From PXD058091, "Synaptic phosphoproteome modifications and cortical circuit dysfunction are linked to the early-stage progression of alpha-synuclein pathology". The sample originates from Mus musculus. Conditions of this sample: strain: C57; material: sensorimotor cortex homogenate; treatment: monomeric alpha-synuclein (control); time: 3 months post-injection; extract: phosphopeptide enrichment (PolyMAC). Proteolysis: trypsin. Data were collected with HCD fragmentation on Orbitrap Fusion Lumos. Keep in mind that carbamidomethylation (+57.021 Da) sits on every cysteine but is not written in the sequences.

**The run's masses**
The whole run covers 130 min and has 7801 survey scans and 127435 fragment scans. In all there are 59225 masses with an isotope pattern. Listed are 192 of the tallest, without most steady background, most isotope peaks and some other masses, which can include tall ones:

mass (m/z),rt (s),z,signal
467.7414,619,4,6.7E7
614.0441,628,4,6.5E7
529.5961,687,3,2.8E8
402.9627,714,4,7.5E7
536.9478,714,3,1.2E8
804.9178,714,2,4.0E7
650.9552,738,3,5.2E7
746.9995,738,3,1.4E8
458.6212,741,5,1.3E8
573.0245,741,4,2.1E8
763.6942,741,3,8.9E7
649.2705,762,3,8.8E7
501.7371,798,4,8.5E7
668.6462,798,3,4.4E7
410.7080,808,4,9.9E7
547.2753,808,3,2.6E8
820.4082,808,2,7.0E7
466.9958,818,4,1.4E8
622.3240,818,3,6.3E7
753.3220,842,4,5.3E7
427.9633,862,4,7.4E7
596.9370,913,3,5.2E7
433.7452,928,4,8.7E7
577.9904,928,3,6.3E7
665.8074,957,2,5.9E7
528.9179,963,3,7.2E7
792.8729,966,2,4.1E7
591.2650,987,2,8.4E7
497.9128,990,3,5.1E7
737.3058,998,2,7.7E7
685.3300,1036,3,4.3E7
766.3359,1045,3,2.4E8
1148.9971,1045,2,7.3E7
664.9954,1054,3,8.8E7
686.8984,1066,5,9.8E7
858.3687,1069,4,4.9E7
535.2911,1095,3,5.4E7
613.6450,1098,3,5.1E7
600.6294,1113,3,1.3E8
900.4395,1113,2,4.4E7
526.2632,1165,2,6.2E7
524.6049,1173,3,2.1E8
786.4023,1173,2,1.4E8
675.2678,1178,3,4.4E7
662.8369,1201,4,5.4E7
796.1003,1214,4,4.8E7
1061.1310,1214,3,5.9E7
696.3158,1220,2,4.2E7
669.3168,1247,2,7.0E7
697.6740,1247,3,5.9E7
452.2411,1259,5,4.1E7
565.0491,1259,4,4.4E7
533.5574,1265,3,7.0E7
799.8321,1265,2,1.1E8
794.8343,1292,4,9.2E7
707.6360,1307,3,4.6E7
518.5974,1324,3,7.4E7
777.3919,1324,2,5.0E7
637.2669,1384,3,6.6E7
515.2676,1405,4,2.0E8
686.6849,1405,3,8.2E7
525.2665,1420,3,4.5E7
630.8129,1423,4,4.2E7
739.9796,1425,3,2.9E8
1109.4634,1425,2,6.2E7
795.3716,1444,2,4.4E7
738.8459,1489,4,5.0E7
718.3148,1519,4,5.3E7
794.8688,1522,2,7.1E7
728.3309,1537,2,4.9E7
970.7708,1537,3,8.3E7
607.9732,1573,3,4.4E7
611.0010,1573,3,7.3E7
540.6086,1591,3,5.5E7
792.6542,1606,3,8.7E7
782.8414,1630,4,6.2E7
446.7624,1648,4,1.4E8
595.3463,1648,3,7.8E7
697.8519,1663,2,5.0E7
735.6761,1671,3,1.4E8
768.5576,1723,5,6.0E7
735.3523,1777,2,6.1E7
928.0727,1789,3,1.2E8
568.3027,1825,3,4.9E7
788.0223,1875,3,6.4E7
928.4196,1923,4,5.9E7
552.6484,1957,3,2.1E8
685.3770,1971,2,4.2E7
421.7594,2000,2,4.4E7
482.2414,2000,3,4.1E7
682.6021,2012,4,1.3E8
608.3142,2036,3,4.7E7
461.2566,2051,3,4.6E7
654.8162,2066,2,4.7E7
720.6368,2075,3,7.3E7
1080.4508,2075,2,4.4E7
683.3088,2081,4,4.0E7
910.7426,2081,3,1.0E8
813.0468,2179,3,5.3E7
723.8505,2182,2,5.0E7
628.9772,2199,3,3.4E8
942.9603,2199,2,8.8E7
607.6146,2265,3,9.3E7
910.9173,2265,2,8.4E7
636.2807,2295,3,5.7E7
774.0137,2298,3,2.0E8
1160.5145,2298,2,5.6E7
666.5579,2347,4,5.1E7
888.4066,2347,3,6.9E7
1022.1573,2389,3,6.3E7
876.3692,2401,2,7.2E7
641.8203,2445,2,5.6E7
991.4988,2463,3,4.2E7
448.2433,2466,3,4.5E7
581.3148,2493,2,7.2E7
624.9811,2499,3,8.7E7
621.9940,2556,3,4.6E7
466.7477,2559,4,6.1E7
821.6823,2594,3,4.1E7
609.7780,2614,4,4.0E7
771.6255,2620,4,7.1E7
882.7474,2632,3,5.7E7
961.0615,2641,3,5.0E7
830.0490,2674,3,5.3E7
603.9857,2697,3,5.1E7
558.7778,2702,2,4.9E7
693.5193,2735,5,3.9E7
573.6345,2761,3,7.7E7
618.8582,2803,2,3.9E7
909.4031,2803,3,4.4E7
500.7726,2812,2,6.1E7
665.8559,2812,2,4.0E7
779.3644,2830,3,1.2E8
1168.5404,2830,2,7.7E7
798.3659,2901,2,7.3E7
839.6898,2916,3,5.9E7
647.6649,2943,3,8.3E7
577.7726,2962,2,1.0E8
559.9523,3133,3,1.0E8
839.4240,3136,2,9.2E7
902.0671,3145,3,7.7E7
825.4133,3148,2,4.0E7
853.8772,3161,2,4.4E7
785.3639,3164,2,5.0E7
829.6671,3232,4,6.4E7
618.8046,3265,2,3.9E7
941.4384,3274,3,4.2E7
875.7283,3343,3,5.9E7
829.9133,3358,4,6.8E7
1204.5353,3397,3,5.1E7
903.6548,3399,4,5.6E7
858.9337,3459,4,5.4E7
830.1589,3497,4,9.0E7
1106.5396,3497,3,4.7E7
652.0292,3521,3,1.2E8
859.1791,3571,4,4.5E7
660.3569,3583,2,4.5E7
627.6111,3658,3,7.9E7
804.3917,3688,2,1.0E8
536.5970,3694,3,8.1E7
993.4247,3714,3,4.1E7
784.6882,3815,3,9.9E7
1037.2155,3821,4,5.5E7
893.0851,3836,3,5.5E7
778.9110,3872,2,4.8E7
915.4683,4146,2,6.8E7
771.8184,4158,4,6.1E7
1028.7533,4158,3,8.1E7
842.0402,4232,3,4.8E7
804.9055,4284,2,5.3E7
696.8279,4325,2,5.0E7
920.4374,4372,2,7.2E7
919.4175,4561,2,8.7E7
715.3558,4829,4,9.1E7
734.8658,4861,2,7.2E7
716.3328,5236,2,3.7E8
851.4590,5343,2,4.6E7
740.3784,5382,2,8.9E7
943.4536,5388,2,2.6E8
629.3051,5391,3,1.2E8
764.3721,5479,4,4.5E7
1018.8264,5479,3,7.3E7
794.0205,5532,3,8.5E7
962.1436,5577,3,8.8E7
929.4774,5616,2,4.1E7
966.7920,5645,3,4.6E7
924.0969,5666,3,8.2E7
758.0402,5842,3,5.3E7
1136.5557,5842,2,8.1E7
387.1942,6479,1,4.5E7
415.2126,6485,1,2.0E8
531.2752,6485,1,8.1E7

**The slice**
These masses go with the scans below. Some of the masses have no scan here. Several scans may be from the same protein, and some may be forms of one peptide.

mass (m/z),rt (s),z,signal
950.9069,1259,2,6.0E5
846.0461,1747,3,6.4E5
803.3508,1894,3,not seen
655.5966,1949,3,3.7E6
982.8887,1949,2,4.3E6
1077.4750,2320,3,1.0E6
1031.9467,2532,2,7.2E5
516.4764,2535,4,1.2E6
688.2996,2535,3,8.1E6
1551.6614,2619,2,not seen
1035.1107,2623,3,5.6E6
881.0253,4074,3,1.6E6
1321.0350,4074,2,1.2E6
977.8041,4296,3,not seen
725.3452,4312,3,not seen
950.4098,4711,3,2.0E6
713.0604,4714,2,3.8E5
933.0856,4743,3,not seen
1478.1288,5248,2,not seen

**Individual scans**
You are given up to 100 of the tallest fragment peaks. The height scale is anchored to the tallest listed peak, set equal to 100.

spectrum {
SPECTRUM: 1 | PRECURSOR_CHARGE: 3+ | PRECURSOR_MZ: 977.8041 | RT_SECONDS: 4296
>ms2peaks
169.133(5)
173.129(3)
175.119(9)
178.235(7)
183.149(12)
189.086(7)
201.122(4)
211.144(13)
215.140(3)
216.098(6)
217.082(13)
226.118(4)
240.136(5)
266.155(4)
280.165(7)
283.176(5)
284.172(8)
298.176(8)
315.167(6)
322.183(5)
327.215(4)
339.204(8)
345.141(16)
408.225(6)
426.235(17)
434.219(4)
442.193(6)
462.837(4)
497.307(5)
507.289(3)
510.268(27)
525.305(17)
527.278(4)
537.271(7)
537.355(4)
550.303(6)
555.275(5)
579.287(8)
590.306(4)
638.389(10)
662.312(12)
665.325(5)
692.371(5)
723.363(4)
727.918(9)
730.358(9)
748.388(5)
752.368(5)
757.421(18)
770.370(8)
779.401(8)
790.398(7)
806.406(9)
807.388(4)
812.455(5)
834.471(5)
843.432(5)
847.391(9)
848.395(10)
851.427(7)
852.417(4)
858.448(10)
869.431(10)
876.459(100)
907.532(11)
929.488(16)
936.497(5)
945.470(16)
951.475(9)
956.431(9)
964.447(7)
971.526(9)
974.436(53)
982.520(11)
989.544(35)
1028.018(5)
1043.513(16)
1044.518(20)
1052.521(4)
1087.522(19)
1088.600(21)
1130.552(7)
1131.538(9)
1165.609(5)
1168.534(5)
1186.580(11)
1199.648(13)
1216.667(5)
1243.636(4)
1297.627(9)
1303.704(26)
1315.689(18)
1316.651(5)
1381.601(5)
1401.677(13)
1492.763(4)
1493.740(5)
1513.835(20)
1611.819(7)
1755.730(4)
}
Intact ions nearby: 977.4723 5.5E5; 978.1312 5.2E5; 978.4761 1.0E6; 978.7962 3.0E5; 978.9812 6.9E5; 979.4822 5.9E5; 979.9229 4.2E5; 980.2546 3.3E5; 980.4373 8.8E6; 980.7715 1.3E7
Matches:
1) GRIPIVAQNSEEES[Phospho]PLSPVGQPMGMAR with an M+1 precursor (confidence 65%)
2) GRIPIVAQNS[Phospho]EEESPLSPVGQPMGMAR with an M+1 precursor (confidence 20%)
Fragment annotation (first sequence):
  175.119 y1
  327.215 b3
  434.219 y4
  537.355 b5
  662.312 y6
  847.391 y8
  848.395 y8 iso1
  1043.513 y10
  1044.518 y10 iso1
  1130.552 y11
  1243.636 y12
  1492.763 b14-H3PO4

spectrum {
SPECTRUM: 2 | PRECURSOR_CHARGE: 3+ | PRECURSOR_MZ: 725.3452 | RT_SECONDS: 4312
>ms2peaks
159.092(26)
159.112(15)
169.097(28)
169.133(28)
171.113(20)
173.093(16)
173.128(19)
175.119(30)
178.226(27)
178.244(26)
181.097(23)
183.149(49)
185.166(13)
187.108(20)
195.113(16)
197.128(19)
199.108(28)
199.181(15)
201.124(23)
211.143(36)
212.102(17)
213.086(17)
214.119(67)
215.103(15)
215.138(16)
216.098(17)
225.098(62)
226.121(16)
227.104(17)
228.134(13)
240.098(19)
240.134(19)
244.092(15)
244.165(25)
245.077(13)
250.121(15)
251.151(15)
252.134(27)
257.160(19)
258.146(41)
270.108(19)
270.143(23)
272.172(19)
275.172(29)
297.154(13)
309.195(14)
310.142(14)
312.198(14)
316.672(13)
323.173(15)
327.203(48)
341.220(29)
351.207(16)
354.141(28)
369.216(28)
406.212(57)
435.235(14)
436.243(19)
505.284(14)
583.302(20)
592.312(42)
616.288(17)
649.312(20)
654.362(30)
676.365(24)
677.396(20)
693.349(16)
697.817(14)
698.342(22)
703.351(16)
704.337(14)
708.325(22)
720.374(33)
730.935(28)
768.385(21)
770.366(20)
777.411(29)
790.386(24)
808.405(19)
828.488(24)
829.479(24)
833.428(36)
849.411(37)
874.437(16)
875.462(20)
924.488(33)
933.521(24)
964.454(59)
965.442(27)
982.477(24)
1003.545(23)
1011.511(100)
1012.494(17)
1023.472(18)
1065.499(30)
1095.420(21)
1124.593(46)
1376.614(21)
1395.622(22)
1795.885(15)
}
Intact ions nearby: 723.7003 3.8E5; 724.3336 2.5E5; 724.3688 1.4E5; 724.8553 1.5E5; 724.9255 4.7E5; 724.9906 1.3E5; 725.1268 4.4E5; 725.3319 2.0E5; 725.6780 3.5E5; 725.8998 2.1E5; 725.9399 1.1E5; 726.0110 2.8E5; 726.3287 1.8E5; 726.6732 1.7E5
Matches:
1) LPTAVSLYS[Phospho]PTDEQSVMQK (confidence 98%)
Fragment annotation:
  183.149 a2
  211.143 b2
  252.134 int(PTA-H2O)
  257.160 y2-H2O
  258.146 y2-NH3
  270.143 int(PTA)
  275.172 y2
  312.198 b3
  369.216 int(PTAV)
  406.212 y3
  505.284 y4
  592.312 y5
  616.288 y11-H3PO4^2+
  697.817 y12-H3PO4^2+
  703.351 y6-NH3
  720.374 y6
  849.411 y7
  964.454 y8
  1012.494 b9
  1065.499 y9

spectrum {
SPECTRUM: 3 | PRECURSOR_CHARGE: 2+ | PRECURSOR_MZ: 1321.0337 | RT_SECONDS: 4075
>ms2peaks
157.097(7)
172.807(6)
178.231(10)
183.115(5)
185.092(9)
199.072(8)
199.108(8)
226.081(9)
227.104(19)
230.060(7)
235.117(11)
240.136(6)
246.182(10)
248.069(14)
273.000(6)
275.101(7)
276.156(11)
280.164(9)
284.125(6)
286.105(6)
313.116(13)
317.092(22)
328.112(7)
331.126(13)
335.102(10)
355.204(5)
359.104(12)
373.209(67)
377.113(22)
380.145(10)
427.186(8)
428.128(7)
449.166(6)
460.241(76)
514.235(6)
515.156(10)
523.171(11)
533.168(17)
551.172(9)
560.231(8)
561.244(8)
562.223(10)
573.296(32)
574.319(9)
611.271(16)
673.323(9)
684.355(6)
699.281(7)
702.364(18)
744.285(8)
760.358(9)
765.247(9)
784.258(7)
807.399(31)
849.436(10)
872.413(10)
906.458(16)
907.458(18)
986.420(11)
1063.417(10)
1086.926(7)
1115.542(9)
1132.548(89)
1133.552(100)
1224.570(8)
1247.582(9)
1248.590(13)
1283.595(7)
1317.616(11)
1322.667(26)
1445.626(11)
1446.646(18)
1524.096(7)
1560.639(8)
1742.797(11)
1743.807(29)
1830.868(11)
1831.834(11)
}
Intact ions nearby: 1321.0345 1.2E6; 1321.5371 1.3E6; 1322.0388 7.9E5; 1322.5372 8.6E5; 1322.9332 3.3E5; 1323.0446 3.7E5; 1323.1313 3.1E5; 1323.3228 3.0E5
Matches:
1) SSCSEYSPSIES[Phospho]DPEGFEISPEK (confidence 90%)
2) SSCSEYS[Phospho]PSIESDPEGFEISPEK (confidence 5%)
Fragment annotation (first sequence):
  276.156 y2
  284.125 int(PEG)
  317.092 b3-H2O
  335.102 b3
  359.104 int(CSE-H2O)
  373.209 y3
  377.113 int(CSE)
  380.145 int(SEY)
  460.241 y4
  533.168 b5-H2O
  551.172 b5
  673.323 int(PEGFEI)
  684.355 y6-H2O
  699.281 y12-NH3^2+
  702.364 y6
  849.436 y7
  906.458 y8
  907.458 y8 iso1
  1132.548 y10
  1133.552 y10 iso1
  1247.582 y11
  1248.590 y11 iso1

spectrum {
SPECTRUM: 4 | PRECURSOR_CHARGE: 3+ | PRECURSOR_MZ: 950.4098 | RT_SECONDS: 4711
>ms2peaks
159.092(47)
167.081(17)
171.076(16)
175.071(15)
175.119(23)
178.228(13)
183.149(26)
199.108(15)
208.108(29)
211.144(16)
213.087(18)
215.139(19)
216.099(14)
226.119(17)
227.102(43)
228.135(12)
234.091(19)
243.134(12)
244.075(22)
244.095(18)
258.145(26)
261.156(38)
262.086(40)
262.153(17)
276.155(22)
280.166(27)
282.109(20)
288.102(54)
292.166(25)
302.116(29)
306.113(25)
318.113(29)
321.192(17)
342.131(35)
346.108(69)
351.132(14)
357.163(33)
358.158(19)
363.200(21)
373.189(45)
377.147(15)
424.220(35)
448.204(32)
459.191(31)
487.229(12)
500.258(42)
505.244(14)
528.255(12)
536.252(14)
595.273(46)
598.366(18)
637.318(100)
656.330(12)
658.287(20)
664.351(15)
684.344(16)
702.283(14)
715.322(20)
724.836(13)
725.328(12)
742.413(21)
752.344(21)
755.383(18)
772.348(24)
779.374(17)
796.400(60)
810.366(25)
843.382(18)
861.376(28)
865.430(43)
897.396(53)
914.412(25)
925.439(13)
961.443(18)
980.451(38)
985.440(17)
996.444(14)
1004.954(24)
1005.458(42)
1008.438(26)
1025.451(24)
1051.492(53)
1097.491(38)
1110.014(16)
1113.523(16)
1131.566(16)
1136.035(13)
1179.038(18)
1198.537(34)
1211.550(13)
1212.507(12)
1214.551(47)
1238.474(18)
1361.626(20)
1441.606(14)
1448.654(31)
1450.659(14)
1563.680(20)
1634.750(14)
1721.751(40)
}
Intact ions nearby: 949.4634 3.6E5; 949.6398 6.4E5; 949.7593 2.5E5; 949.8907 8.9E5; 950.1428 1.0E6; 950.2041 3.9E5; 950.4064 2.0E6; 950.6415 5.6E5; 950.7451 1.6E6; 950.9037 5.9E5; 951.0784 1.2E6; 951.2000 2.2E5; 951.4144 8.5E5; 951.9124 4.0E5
Matches:
1) SSMASS[Phospho]PISSISADSFYADIDHHTSR (confidence 85%)
2) SSMAS[Phospho]SPISSISADSFYADIDHHTSR (confidence 10%)
Fragment annotation (first sequence):
  175.071 b2
  175.119 y1
  262.153 y2
  288.102 b3-H2O
  306.113 b3
  363.200 y3
  377.147 b4
  500.258 y4
  637.318 y5
  724.836 y12^2+
  752.344 y6
  861.376 y15^2+
  865.430 y7
  961.443 y17^2+
  980.451 y8
  996.444 y18-NH3^2+
  1004.954 y18^2+
  1005.458 y18^2+ iso1
  1051.492 y9
  1110.014 y20^2+
  1214.551 y10
  1361.626 y11
  1448.654 y12
  1563.680 y13
  1721.751 y15

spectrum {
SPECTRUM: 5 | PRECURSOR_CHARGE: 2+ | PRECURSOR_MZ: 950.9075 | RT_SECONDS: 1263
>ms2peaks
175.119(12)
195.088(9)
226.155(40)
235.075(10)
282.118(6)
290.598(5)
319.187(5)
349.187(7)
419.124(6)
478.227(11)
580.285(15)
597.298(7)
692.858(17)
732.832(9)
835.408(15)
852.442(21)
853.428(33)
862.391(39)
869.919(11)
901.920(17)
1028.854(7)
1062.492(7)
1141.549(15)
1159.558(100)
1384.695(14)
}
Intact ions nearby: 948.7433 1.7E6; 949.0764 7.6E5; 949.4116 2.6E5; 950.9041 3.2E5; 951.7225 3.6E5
Matches:
1) SM[Oxidation]S[Phospho]DPKPLSPTADESSR (confidence 85%)
2) S[Phospho]M[Oxidation]SDPKPLSPTADESSR (confidence 15%)
Fragment annotation (first sequence):
  175.119 y1
  226.155 int(PK)
  235.075 b2
  349.187 y3
  419.124 b4-H3PO4
  478.227 y4
  580.285 y11^2+
  692.858 y13^2+
  862.391 y8
  901.920 precursor-H3PO4^2+
  1141.549 y11-H2O
  1159.558 y11
  1384.695 y13

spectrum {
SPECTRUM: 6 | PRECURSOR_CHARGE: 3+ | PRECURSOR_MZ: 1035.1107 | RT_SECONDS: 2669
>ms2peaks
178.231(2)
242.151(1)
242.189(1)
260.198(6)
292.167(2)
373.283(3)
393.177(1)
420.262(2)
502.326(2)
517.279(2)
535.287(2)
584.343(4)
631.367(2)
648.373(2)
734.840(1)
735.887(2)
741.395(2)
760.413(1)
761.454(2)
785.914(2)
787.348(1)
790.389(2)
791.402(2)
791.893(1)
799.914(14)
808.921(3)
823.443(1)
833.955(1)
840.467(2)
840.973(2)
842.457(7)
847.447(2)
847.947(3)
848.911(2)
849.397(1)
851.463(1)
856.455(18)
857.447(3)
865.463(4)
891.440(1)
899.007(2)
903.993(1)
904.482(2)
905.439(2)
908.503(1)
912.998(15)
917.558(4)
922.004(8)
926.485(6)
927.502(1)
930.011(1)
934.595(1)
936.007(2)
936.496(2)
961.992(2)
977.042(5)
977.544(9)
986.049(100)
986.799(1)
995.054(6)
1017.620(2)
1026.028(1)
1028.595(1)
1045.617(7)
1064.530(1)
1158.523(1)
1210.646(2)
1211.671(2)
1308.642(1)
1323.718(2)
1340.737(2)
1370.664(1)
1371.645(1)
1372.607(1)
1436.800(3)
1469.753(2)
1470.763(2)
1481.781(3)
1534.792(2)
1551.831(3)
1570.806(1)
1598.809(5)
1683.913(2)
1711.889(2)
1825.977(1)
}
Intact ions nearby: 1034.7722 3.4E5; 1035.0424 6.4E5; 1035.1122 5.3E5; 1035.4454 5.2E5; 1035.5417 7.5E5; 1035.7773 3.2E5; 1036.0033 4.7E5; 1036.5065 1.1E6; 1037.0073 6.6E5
Matches:
1) GGSLGCQTETDPDTQSPPYMGATS[Phospho]PPKDK with an M+1 precursor (confidence 45%)
2) GGSLGCQTETDPDTQSPPYMGAT[Phospho]SPPKDK with an M+1 precursor (confidence 5%)
Fragment annotation (first sequence):
  584.343 y5
  734.840 y13^2+
  1370.664 y13-H3PO4

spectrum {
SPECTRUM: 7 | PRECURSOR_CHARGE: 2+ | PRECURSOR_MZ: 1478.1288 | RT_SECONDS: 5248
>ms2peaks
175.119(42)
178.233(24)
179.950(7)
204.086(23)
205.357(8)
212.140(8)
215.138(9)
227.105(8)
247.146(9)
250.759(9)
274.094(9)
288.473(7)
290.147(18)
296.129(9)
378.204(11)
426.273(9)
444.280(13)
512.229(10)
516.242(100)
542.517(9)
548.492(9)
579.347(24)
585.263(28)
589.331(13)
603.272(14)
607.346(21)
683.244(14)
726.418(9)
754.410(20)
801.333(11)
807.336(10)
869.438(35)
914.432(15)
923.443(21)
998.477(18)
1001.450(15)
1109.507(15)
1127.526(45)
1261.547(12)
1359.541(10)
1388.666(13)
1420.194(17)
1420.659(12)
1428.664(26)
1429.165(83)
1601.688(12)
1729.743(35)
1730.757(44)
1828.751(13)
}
Matches:
1) KTTLYFDEEPELEMESLTDS[Phospho]PEDR with an M+1 precursor (confidence 95%)
Fragment annotation:
  175.119 y1
  212.140 b2-H2O
  215.138 int(TL)
  227.105 int(EP)
  290.147 y2
  378.204 int(TLY)
  426.273 b4-H2O
  444.280 b4
  516.242 y4
  579.347 a5
  585.263 y5-H3PO4
  589.331 b5-H2O
  607.346 b5
  683.244 y5
  726.418 a6
  754.410 b6
  801.333 y13^2+
  869.438 b7
  914.432 y8-H3PO4
  998.477 b8
  1001.450 y9-H3PO4
  1109.507 b9-H2O
  1127.526 b9
  1261.547 y11-H3PO4
  1428.664 precursor-H3PO4^2+
  1429.165 precursor-H3PO4^2+ iso1
  1729.743 y15-H3PO4
  1730.757 y15-H3PO4 iso1

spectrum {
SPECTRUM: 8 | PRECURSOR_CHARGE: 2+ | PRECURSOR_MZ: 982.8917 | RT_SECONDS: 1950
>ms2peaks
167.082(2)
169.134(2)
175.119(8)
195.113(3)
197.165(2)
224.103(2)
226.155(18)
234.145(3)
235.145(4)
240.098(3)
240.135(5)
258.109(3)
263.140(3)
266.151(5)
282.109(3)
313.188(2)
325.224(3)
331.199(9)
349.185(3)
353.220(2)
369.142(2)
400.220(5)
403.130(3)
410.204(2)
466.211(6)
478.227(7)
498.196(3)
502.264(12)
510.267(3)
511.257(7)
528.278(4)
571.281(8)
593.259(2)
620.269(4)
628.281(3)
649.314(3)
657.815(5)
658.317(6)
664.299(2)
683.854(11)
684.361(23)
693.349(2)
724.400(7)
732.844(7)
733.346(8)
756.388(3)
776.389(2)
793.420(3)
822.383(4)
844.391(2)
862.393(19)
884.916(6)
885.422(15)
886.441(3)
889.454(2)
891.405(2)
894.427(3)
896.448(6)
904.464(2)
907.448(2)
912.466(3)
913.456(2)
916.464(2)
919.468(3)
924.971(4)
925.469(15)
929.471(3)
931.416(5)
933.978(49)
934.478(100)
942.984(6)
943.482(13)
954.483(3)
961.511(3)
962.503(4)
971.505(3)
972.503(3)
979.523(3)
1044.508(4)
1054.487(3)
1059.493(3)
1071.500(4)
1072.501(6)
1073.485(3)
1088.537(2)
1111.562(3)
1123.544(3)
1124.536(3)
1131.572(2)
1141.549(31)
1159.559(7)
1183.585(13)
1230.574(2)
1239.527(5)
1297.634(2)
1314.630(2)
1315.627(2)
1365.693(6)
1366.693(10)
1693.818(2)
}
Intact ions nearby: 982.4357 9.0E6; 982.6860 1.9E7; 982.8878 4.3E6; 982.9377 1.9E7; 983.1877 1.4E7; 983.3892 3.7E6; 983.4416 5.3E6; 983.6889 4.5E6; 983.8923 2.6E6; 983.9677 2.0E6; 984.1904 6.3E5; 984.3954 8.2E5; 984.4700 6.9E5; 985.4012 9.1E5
Compared with scan 5, the neutral mass is about 63.97 Da heavier. The peaks in common include that scan's y1, y3, y4 and y8.
Matches:
1) S[Phospho]MSDPKPLS[Phospho]PTADESSR (confidence 90%)
2) SMS[Phospho]DPKPLS[Phospho]PTADESSR (confidence 10%)
Fragment annotation (first sequence):
  175.119 y1
  349.185 y3
  403.130 b4-H3PO4
  466.211 y9-H3PO4^2+
  478.227 y4
  571.281 y11-H3PO4^2+
  593.259 y5
  620.269 y11^2+
  628.281 b6-H3PO4
  664.299 y6
  683.854 y13-H3PO4^2+
  732.844 y13^2+
  733.346 y13^2+ iso1
  844.391 y8-H2O
  862.393 y8
  931.416 y9-H3PO4
  1044.508 y10-H3PO4
  1141.549 y11-H3PO4
  1239.527 y11
  1366.693 y13-H3PO4

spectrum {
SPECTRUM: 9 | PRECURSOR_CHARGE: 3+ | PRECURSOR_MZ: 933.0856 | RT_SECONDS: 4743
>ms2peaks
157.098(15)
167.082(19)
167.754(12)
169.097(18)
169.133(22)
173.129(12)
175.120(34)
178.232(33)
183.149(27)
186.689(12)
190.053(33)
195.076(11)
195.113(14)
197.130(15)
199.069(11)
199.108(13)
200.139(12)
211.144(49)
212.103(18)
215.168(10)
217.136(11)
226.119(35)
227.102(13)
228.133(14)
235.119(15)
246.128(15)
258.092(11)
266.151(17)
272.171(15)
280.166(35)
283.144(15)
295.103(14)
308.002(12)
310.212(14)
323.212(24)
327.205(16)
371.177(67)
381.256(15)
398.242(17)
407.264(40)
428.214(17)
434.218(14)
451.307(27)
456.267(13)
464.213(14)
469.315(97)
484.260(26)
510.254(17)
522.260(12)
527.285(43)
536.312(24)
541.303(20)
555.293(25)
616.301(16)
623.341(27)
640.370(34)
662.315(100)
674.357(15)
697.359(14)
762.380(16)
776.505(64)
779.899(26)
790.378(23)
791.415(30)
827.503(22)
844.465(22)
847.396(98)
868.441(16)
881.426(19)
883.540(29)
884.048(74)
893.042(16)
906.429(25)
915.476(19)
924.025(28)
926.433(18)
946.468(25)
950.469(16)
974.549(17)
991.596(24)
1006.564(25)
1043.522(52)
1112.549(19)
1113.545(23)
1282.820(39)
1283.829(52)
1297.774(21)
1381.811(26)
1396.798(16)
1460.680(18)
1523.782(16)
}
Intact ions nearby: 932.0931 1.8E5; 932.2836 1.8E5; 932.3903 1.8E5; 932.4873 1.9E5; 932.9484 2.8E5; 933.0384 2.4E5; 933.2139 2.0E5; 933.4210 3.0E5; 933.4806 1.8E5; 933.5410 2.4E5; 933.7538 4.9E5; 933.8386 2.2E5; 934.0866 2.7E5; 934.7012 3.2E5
Matches:
1) IPIVAQNSEEES[Phospho]PLS[Phospho]PVGQPMGMAR (confidence 75%)
2) IPIVAQNS[Phospho]EEESPLS[Phospho]PVGQPMGMAR (confidence 10%)
Fragment annotation (first sequence):
  175.120 y1
  183.149 a2
  211.144 b2
  434.218 y4
  522.260 y10^2+
  662.315 y6
  790.378 y7
  847.396 y8
  946.468 y9
  1043.522 y10
  1112.549 y11-H3PO4
  1113.545 y11-H3PO4 iso1

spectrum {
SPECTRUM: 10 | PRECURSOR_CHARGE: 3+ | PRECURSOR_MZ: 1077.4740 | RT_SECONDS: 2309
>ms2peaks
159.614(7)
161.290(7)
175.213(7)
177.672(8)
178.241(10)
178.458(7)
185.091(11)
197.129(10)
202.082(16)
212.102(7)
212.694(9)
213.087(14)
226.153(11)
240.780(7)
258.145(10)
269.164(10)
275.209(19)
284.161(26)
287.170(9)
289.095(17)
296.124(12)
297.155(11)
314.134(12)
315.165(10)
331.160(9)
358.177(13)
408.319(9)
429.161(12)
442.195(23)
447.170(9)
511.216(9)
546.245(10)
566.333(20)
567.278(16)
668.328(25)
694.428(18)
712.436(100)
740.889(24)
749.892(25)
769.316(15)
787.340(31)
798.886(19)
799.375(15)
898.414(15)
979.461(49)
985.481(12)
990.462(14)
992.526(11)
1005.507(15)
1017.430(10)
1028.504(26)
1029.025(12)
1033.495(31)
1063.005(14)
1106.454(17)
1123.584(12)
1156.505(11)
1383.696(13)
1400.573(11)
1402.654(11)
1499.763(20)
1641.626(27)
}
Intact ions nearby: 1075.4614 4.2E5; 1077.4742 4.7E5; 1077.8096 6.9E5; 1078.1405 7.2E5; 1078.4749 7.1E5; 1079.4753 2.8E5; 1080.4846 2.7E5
Matches:
1) GGSLGCQTETDPDTQSPPYMGATS[Phospho]PPKDKK (confidence 50%)
Fragment annotation:
  202.082 b3
  258.145 int(GSL)
  275.209 y2
  296.124 int(TDP-H2O)
  297.155 b4-H2O
  314.134 int(TDP)
  315.165 b4
  358.177 int(PPY)
  429.161 int(TDPD)
  442.195 int(PDTQ)
  447.170 int(GCQT)
  546.245 int(PPYMG)
  566.333 int(PPKDK)
  694.428 y6-H2O
  712.436 y6
  749.892 y14-H3PO4^2+
  798.886 y14^2+
  1033.495 y9-H2O
  1063.005 y19^2+
  1106.454 b11
  1402.654 y12

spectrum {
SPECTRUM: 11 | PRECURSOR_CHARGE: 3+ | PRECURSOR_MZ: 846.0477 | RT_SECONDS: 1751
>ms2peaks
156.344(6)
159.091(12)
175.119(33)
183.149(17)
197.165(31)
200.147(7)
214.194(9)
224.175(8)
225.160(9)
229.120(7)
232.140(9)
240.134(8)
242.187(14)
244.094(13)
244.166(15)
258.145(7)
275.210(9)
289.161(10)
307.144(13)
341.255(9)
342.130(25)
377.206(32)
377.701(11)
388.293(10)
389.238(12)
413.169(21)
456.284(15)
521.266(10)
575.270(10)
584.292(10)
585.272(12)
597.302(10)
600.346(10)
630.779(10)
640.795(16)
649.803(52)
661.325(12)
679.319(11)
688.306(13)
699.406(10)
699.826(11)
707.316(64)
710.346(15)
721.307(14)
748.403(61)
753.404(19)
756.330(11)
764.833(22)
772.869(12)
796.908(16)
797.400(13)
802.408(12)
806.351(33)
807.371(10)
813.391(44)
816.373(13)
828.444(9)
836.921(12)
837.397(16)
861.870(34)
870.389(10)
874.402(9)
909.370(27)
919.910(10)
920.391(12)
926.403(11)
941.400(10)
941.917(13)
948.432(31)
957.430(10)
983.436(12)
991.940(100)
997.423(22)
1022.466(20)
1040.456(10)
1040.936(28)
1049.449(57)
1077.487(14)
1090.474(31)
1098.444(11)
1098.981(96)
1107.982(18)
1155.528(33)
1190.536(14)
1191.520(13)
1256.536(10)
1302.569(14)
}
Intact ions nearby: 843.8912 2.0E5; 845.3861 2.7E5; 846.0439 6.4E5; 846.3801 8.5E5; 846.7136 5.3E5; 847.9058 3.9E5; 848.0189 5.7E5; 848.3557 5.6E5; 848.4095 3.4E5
Matches:
1) KIVDSGVQT[Phospho]DDEETADRTYASR (confidence 99%)
Fragment annotation:
  175.119 y1
  214.194 a2
  224.175 b2-H2O
  225.160 b2-NH3
  242.187 b2
  341.255 b3
  377.206 y6^2+
  456.284 b4
  585.272 y10^2+
  597.302 y5
  600.346 b6
  640.795 y11-H2O^2+
  649.803 y11^2+
  699.406 b7
  699.826 b13-H3PO4^2+
  707.316 y12^2+
  753.404 y6
  756.330 y13-NH3^2+
  764.833 y13^2+
  806.351 y14-H3PO4^2+
  813.391 precursor-H3PO4^3+
  870.389 y15-H3PO4^2+
  919.910 y16-H3PO4^2+
  948.432 y17-H3PO4^2+
  991.940 y18-H3PO4^2+
  997.423 y17^2+
  1040.936 y18^2+
  1049.449 y19-H3PO4^2+
  1098.444 y19^2+
  1098.981 y20-H3PO4^2+
  1155.528 y21-H3PO4^2+

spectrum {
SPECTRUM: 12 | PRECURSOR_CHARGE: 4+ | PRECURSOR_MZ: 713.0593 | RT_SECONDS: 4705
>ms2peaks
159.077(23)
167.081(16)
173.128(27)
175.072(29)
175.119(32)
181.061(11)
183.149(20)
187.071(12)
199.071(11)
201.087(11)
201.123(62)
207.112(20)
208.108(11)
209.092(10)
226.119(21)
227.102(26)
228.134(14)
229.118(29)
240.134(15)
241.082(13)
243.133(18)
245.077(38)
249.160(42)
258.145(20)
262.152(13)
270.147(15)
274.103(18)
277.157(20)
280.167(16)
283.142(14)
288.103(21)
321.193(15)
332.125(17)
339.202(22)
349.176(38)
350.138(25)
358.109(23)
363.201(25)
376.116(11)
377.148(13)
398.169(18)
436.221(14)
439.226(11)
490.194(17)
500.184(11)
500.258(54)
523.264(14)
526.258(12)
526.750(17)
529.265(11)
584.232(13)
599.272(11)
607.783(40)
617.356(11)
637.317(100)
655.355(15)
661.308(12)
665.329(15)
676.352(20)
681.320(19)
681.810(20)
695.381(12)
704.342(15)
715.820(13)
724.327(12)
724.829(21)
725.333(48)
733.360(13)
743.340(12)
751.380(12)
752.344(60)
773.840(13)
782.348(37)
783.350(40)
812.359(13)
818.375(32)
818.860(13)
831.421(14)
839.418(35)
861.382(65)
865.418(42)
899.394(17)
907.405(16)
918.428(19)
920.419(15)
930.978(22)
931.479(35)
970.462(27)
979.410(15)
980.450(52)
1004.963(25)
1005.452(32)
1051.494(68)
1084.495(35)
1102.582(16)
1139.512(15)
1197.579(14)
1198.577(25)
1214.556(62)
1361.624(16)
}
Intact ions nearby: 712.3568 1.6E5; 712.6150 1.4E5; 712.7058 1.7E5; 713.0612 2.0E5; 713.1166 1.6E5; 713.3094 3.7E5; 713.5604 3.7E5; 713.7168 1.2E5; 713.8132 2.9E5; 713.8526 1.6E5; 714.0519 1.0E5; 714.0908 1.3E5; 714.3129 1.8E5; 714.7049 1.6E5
Same neutral mass as scan 4, at another charge and at about the same time. Shared peaks include scan 4's y7, y8, y9, y10, y11, y12^2+, y15^2+ and y18^2+.
Matches:
1) SSMASS[Phospho]PISSISADSFYADIDHHTSR (confidence 80%)
2) SSMAS[Phospho]SPISSISADSFYADIDHHTSR (confidence 10%)
Fragment annotation (first sequence):
  175.072 b2
  175.119 y1
  262.152 y2
  274.103 int(SAD)
  288.103 b3-H2O
  332.125 int(DSF-H2O)
  350.138 int(DSF)
  363.201 y3
  377.148 b4
  398.169 int(SFY)
  500.258 y4
  599.272 y10-NH3^2+
  607.783 y10^2+
  637.317 y5
  681.320 y11^2+
  715.820 y12-H2O^2+
  724.829 y12^2+
  743.340 b8-H3PO4
  752.344 y6
  773.840 y13-NH3^2+
  782.348 y13^2+
  861.382 y15^2+
  865.418 y7
  980.450 y8
  1004.963 y18^2+
  1051.494 y9
  1214.556 y10
  1361.624 y11

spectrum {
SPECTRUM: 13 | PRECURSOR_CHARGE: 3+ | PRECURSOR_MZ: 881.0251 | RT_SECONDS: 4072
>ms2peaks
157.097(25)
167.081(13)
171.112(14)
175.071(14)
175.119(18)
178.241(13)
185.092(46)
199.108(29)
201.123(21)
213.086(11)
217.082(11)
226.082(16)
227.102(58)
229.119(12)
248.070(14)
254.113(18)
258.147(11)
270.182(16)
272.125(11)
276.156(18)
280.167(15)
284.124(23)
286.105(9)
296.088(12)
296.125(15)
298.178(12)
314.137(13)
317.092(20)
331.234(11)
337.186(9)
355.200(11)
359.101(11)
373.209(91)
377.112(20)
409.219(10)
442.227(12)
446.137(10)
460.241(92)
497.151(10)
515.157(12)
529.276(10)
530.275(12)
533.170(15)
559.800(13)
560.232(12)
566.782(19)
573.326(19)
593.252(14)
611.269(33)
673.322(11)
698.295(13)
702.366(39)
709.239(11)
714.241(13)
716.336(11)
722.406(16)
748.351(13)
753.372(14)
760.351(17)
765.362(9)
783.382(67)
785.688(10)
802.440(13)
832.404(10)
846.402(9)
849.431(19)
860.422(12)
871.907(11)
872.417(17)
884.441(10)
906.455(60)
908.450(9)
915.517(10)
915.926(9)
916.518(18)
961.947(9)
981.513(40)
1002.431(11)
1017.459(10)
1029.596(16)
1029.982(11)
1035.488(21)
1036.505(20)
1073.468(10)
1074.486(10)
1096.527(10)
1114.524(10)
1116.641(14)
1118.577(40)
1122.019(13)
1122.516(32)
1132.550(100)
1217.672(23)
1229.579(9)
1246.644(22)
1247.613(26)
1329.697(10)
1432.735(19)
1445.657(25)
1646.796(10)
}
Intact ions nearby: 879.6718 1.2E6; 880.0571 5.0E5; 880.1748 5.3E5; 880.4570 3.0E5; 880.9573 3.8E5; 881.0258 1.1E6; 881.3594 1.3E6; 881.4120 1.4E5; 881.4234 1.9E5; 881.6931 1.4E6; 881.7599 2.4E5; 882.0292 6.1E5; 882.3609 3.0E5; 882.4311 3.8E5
The same neutral mass as scan 3, at another charge and at about the same time. Recurring here: scan 3's y2, y3, y4, y6, y7, y8 and y10.
Matches:
1) SSCSEYSPSIES[Phospho]DPEGFEISPEK (confidence 85%)
2) SSCSEYSPS[Phospho]IESDPEGFEISPEK (confidence 10%)
3) SSCSEYS[Phospho]PSIESDPEGFEISPEK (confidence 5%)
Fragment annotation (first sequence):
  175.071 b2
  254.113 int(SPS-H2O)
  258.147 y2-H2O
  272.125 int(SPS)
  276.156 y2
  280.167 int(PSI-H2O)
  284.124 int(PEG)
  296.125 int(SPE-H2O)
  298.178 int(PSI)
  314.137 int(SPE)
  317.092 b3-H2O
  355.200 y3-H2O
  359.101 int(CSE-H2O)
  373.209 y3
  377.112 int(CSE)
  442.227 y4-H2O
  460.241 y4
  533.170 b5-H2O
  560.232 int(PEGFE)
  566.782 y10^2+
  573.326 y5
  673.322 int(PEGFEI)
  702.366 y6
  709.239 int(PSIES[Phospho]D)
  714.241 b6
  832.404 y7-NH3
  849.431 y7
  871.907 y16-H3PO4^2+
  906.455 y8
  1035.488 y9
  1132.550 y10
  1229.579 y11-H2O
  1445.657 y13-H3PO4
Likely co-fragmented peptide: LGVEPSHDDCVSVQHVCTIVSFR, 3+, precursor 881.09. Ions: b2 171.112, y1 175.119, b3 270.182, y3 409.219, y8 981.513, y9 1118.577, y10 1246.644, y12 1432.735

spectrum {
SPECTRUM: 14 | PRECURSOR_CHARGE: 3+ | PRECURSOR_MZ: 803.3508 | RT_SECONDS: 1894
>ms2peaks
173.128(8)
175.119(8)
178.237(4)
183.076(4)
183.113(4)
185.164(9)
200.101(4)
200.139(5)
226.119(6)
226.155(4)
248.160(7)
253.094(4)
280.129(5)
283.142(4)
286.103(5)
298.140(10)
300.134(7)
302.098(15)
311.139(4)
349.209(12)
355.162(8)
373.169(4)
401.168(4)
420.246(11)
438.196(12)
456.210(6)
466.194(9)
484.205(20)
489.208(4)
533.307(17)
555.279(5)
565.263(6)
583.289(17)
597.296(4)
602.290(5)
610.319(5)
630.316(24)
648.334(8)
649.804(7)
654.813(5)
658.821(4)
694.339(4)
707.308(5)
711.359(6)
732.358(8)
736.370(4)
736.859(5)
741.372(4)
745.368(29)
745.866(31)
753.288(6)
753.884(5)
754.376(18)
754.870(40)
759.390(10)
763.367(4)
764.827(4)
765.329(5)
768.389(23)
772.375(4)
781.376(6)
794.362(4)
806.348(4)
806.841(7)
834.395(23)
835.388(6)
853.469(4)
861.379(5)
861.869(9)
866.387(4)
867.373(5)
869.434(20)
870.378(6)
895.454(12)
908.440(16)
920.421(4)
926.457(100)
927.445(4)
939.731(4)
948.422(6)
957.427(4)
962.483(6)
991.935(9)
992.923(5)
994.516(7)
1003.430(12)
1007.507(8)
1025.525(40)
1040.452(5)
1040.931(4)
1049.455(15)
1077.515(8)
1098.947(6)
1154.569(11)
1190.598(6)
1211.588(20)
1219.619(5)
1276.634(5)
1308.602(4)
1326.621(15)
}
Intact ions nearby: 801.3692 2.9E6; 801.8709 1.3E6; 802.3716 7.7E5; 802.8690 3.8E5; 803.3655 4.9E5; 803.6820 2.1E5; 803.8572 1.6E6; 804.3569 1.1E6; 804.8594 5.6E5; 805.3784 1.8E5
Against scan 11, the neutral mass is about 128.09 Da lighter. Recurring here: that scan's y1, y5, y11^2+, y12^2+, y13^2+ and y18^2+.
Matches:
1) IVDSGVQT[Phospho]DDEETADRTYASR (confidence 90%)
Fragment annotation:
  175.119 y1
  185.164 a2
  597.296 y5
  649.804 y11^2+
  707.308 y12^2+
  736.370 y6-NH3
  764.827 y13^2+
  765.329 y13^2+ iso1
  806.348 y14-H3PO4^2+
  870.378 y15-H3PO4^2+
  948.422 y17-H3PO4^2+
  991.935 y18-H3PO4^2+
  1040.931 y18^2+
  1049.455 y19-H3PO4^2+

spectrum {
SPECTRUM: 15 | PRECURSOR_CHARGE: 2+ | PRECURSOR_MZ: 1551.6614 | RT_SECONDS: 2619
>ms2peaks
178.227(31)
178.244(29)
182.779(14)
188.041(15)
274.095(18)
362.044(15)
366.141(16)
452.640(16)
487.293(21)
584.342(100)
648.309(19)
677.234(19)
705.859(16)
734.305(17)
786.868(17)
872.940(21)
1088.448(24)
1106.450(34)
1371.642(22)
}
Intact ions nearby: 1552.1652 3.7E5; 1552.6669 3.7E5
Matches:
1) GGSLGCQTETDPDTQSPPYMGATS[Phospho]PPKDK (confidence 45%)
2) GGSLGCQTETDPDTQS[Phospho]PPYMGATSPPKDK (confidence 5%)
Fragment annotation (first sequence):
  487.293 y4
  584.342 y5
  734.305 y6-NH3
  1088.448 b11-H2O
  1106.450 b11

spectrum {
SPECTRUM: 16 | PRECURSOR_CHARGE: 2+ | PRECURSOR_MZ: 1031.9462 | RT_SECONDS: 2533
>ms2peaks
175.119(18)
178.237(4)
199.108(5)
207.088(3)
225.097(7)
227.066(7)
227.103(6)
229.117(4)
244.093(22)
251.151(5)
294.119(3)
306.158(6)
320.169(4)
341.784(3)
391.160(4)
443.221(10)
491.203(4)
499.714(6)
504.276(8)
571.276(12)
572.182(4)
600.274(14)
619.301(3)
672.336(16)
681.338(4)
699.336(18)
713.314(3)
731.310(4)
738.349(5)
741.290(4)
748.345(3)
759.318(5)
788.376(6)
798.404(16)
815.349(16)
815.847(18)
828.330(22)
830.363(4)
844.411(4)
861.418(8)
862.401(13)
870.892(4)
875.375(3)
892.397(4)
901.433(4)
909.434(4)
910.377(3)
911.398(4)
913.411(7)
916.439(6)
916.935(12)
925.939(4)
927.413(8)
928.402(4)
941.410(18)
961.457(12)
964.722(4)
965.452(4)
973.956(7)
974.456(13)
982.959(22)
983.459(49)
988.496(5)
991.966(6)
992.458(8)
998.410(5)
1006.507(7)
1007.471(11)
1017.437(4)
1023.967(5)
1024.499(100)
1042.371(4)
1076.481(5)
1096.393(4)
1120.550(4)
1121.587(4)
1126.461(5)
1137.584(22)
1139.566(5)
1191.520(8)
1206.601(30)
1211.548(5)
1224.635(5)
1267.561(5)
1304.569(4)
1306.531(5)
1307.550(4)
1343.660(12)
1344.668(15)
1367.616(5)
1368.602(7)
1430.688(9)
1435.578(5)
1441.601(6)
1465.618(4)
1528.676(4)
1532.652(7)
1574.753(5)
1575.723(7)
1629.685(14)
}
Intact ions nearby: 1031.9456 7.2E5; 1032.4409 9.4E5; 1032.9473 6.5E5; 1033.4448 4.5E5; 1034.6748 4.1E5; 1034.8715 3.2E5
Matches:
1) DQFGSSHS[Phospho]LPEVQQHMR (confidence 98%)
Fragment annotation:
  175.119 y1
  199.108 int(PE-CO)
  207.088 int(SH-H2O)
  225.097 int(SH)
  227.066 b2-NH3
  227.103 int(PE)
  229.117 int(EV)
  244.093 b2
  306.158 y2
  391.160 b3
  443.221 y3
  571.276 y4
  672.336 y11-H3PO4^2+
  699.336 y5
  741.290 b7-H2O
  798.404 y6
  828.330 b8-H3PO4
  861.418 y15-H3PO4^2+
  909.434 y7-H2O
  941.410 b9-H3PO4
  982.959 precursor-H3PO4^2+
  983.459 precursor-H3PO4^2+ iso1
  1007.471 y8-NH3
  1024.499 y8
  1120.550 y9-NH3
  1137.584 y9
  1206.601 y10-H3PO4
  1343.660 y11-H3PO4
  1344.668 y11-H3PO4 iso1
  1430.688 y12-H3PO4
  1528.676 y12
  1574.753 y14-H3PO4

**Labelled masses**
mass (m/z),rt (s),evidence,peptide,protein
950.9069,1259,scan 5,SM[Oxidation]S[Phospho]DPKPLSPTADESSR (site uncertain),Pclo
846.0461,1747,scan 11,KIVDSGVQT[Phospho]DDEETADRTYASR,Pclo
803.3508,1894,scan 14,IVDSGVQT[Phospho]DDEETADRTYASR,Pclo
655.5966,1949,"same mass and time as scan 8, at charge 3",S[Phospho]MSDPKPLS[Phospho]PTADESSR (site uncertain),Pclo
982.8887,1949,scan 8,S[Phospho]MSDPKPLS[Phospho]PTADESSR (site uncertain),Pclo
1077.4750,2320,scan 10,GGSLGCQTETDPDTQSPPYMGATS[Phospho]PPKDKK (uncertain),"Pclo, if the peptide is right"
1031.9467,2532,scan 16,DQFGSSHS[Phospho]LPEVQQHMR,Pclo
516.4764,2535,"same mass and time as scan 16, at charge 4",DQFGSSHS[Phospho]LPEVQQHMR,Pclo
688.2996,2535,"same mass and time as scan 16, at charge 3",DQFGSSHS[Phospho]LPEVQQHMR,Pclo
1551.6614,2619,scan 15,GGSLGCQTETDPDTQSPPYMGATS[Phospho]PPKDK (only a guess),"Pclo, if the peptide is right"
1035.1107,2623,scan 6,GGSLGCQTETDPDTQSPPYMGATS[Phospho]PPKDK with an M+1 precursor (only a guess),"Pclo, if the peptide is right"
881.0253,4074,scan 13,SSCSEYSPSIES[Phospho]DPEGFEISPEK (site uncertain),Pclo
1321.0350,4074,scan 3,SSCSEYSPSIES[Phospho]DPEGFEISPEK (site uncertain),Pclo
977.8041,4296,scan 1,GRIPIVAQNSEEES[Phospho]PLSPVGQPMGMAR with an M+1 precursor (site uncertain),Pclo
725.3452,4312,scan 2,LPTAVSLYS[Phospho]PTDEQSVMQK,Pclo
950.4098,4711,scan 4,SSMASS[Phospho]PISSISADSFYADIDHHTSR (site uncertain),Pclo
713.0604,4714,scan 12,SSMASS[Phospho]PISSISADSFYADIDHHTSR (site uncertain),Pclo
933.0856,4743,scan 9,IPIVAQNSEEES[Phospho]PLS[Phospho]PVGQPMGMAR (site uncertain),Pclo
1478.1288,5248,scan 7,KTTLYFDEEPELEMESLTDS[Phospho]PEDR with an M+1 precursor,Pclo

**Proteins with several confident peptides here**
- Scans 1, 2, 3, 4, 5, 7, 8, 9, 11, 12, 13, 14 and 16: 10 peptides of Protein piccolo (Pclo, Q9QYX7). These scans cover residues 1623-1646, 1789-1811, 1821-1839, 3368-3389, 3608-3624, 3947-3972, 4277-4303 and 4318-4334 of its 5068 residues. Scans 6, 10 and 15 may belong here too.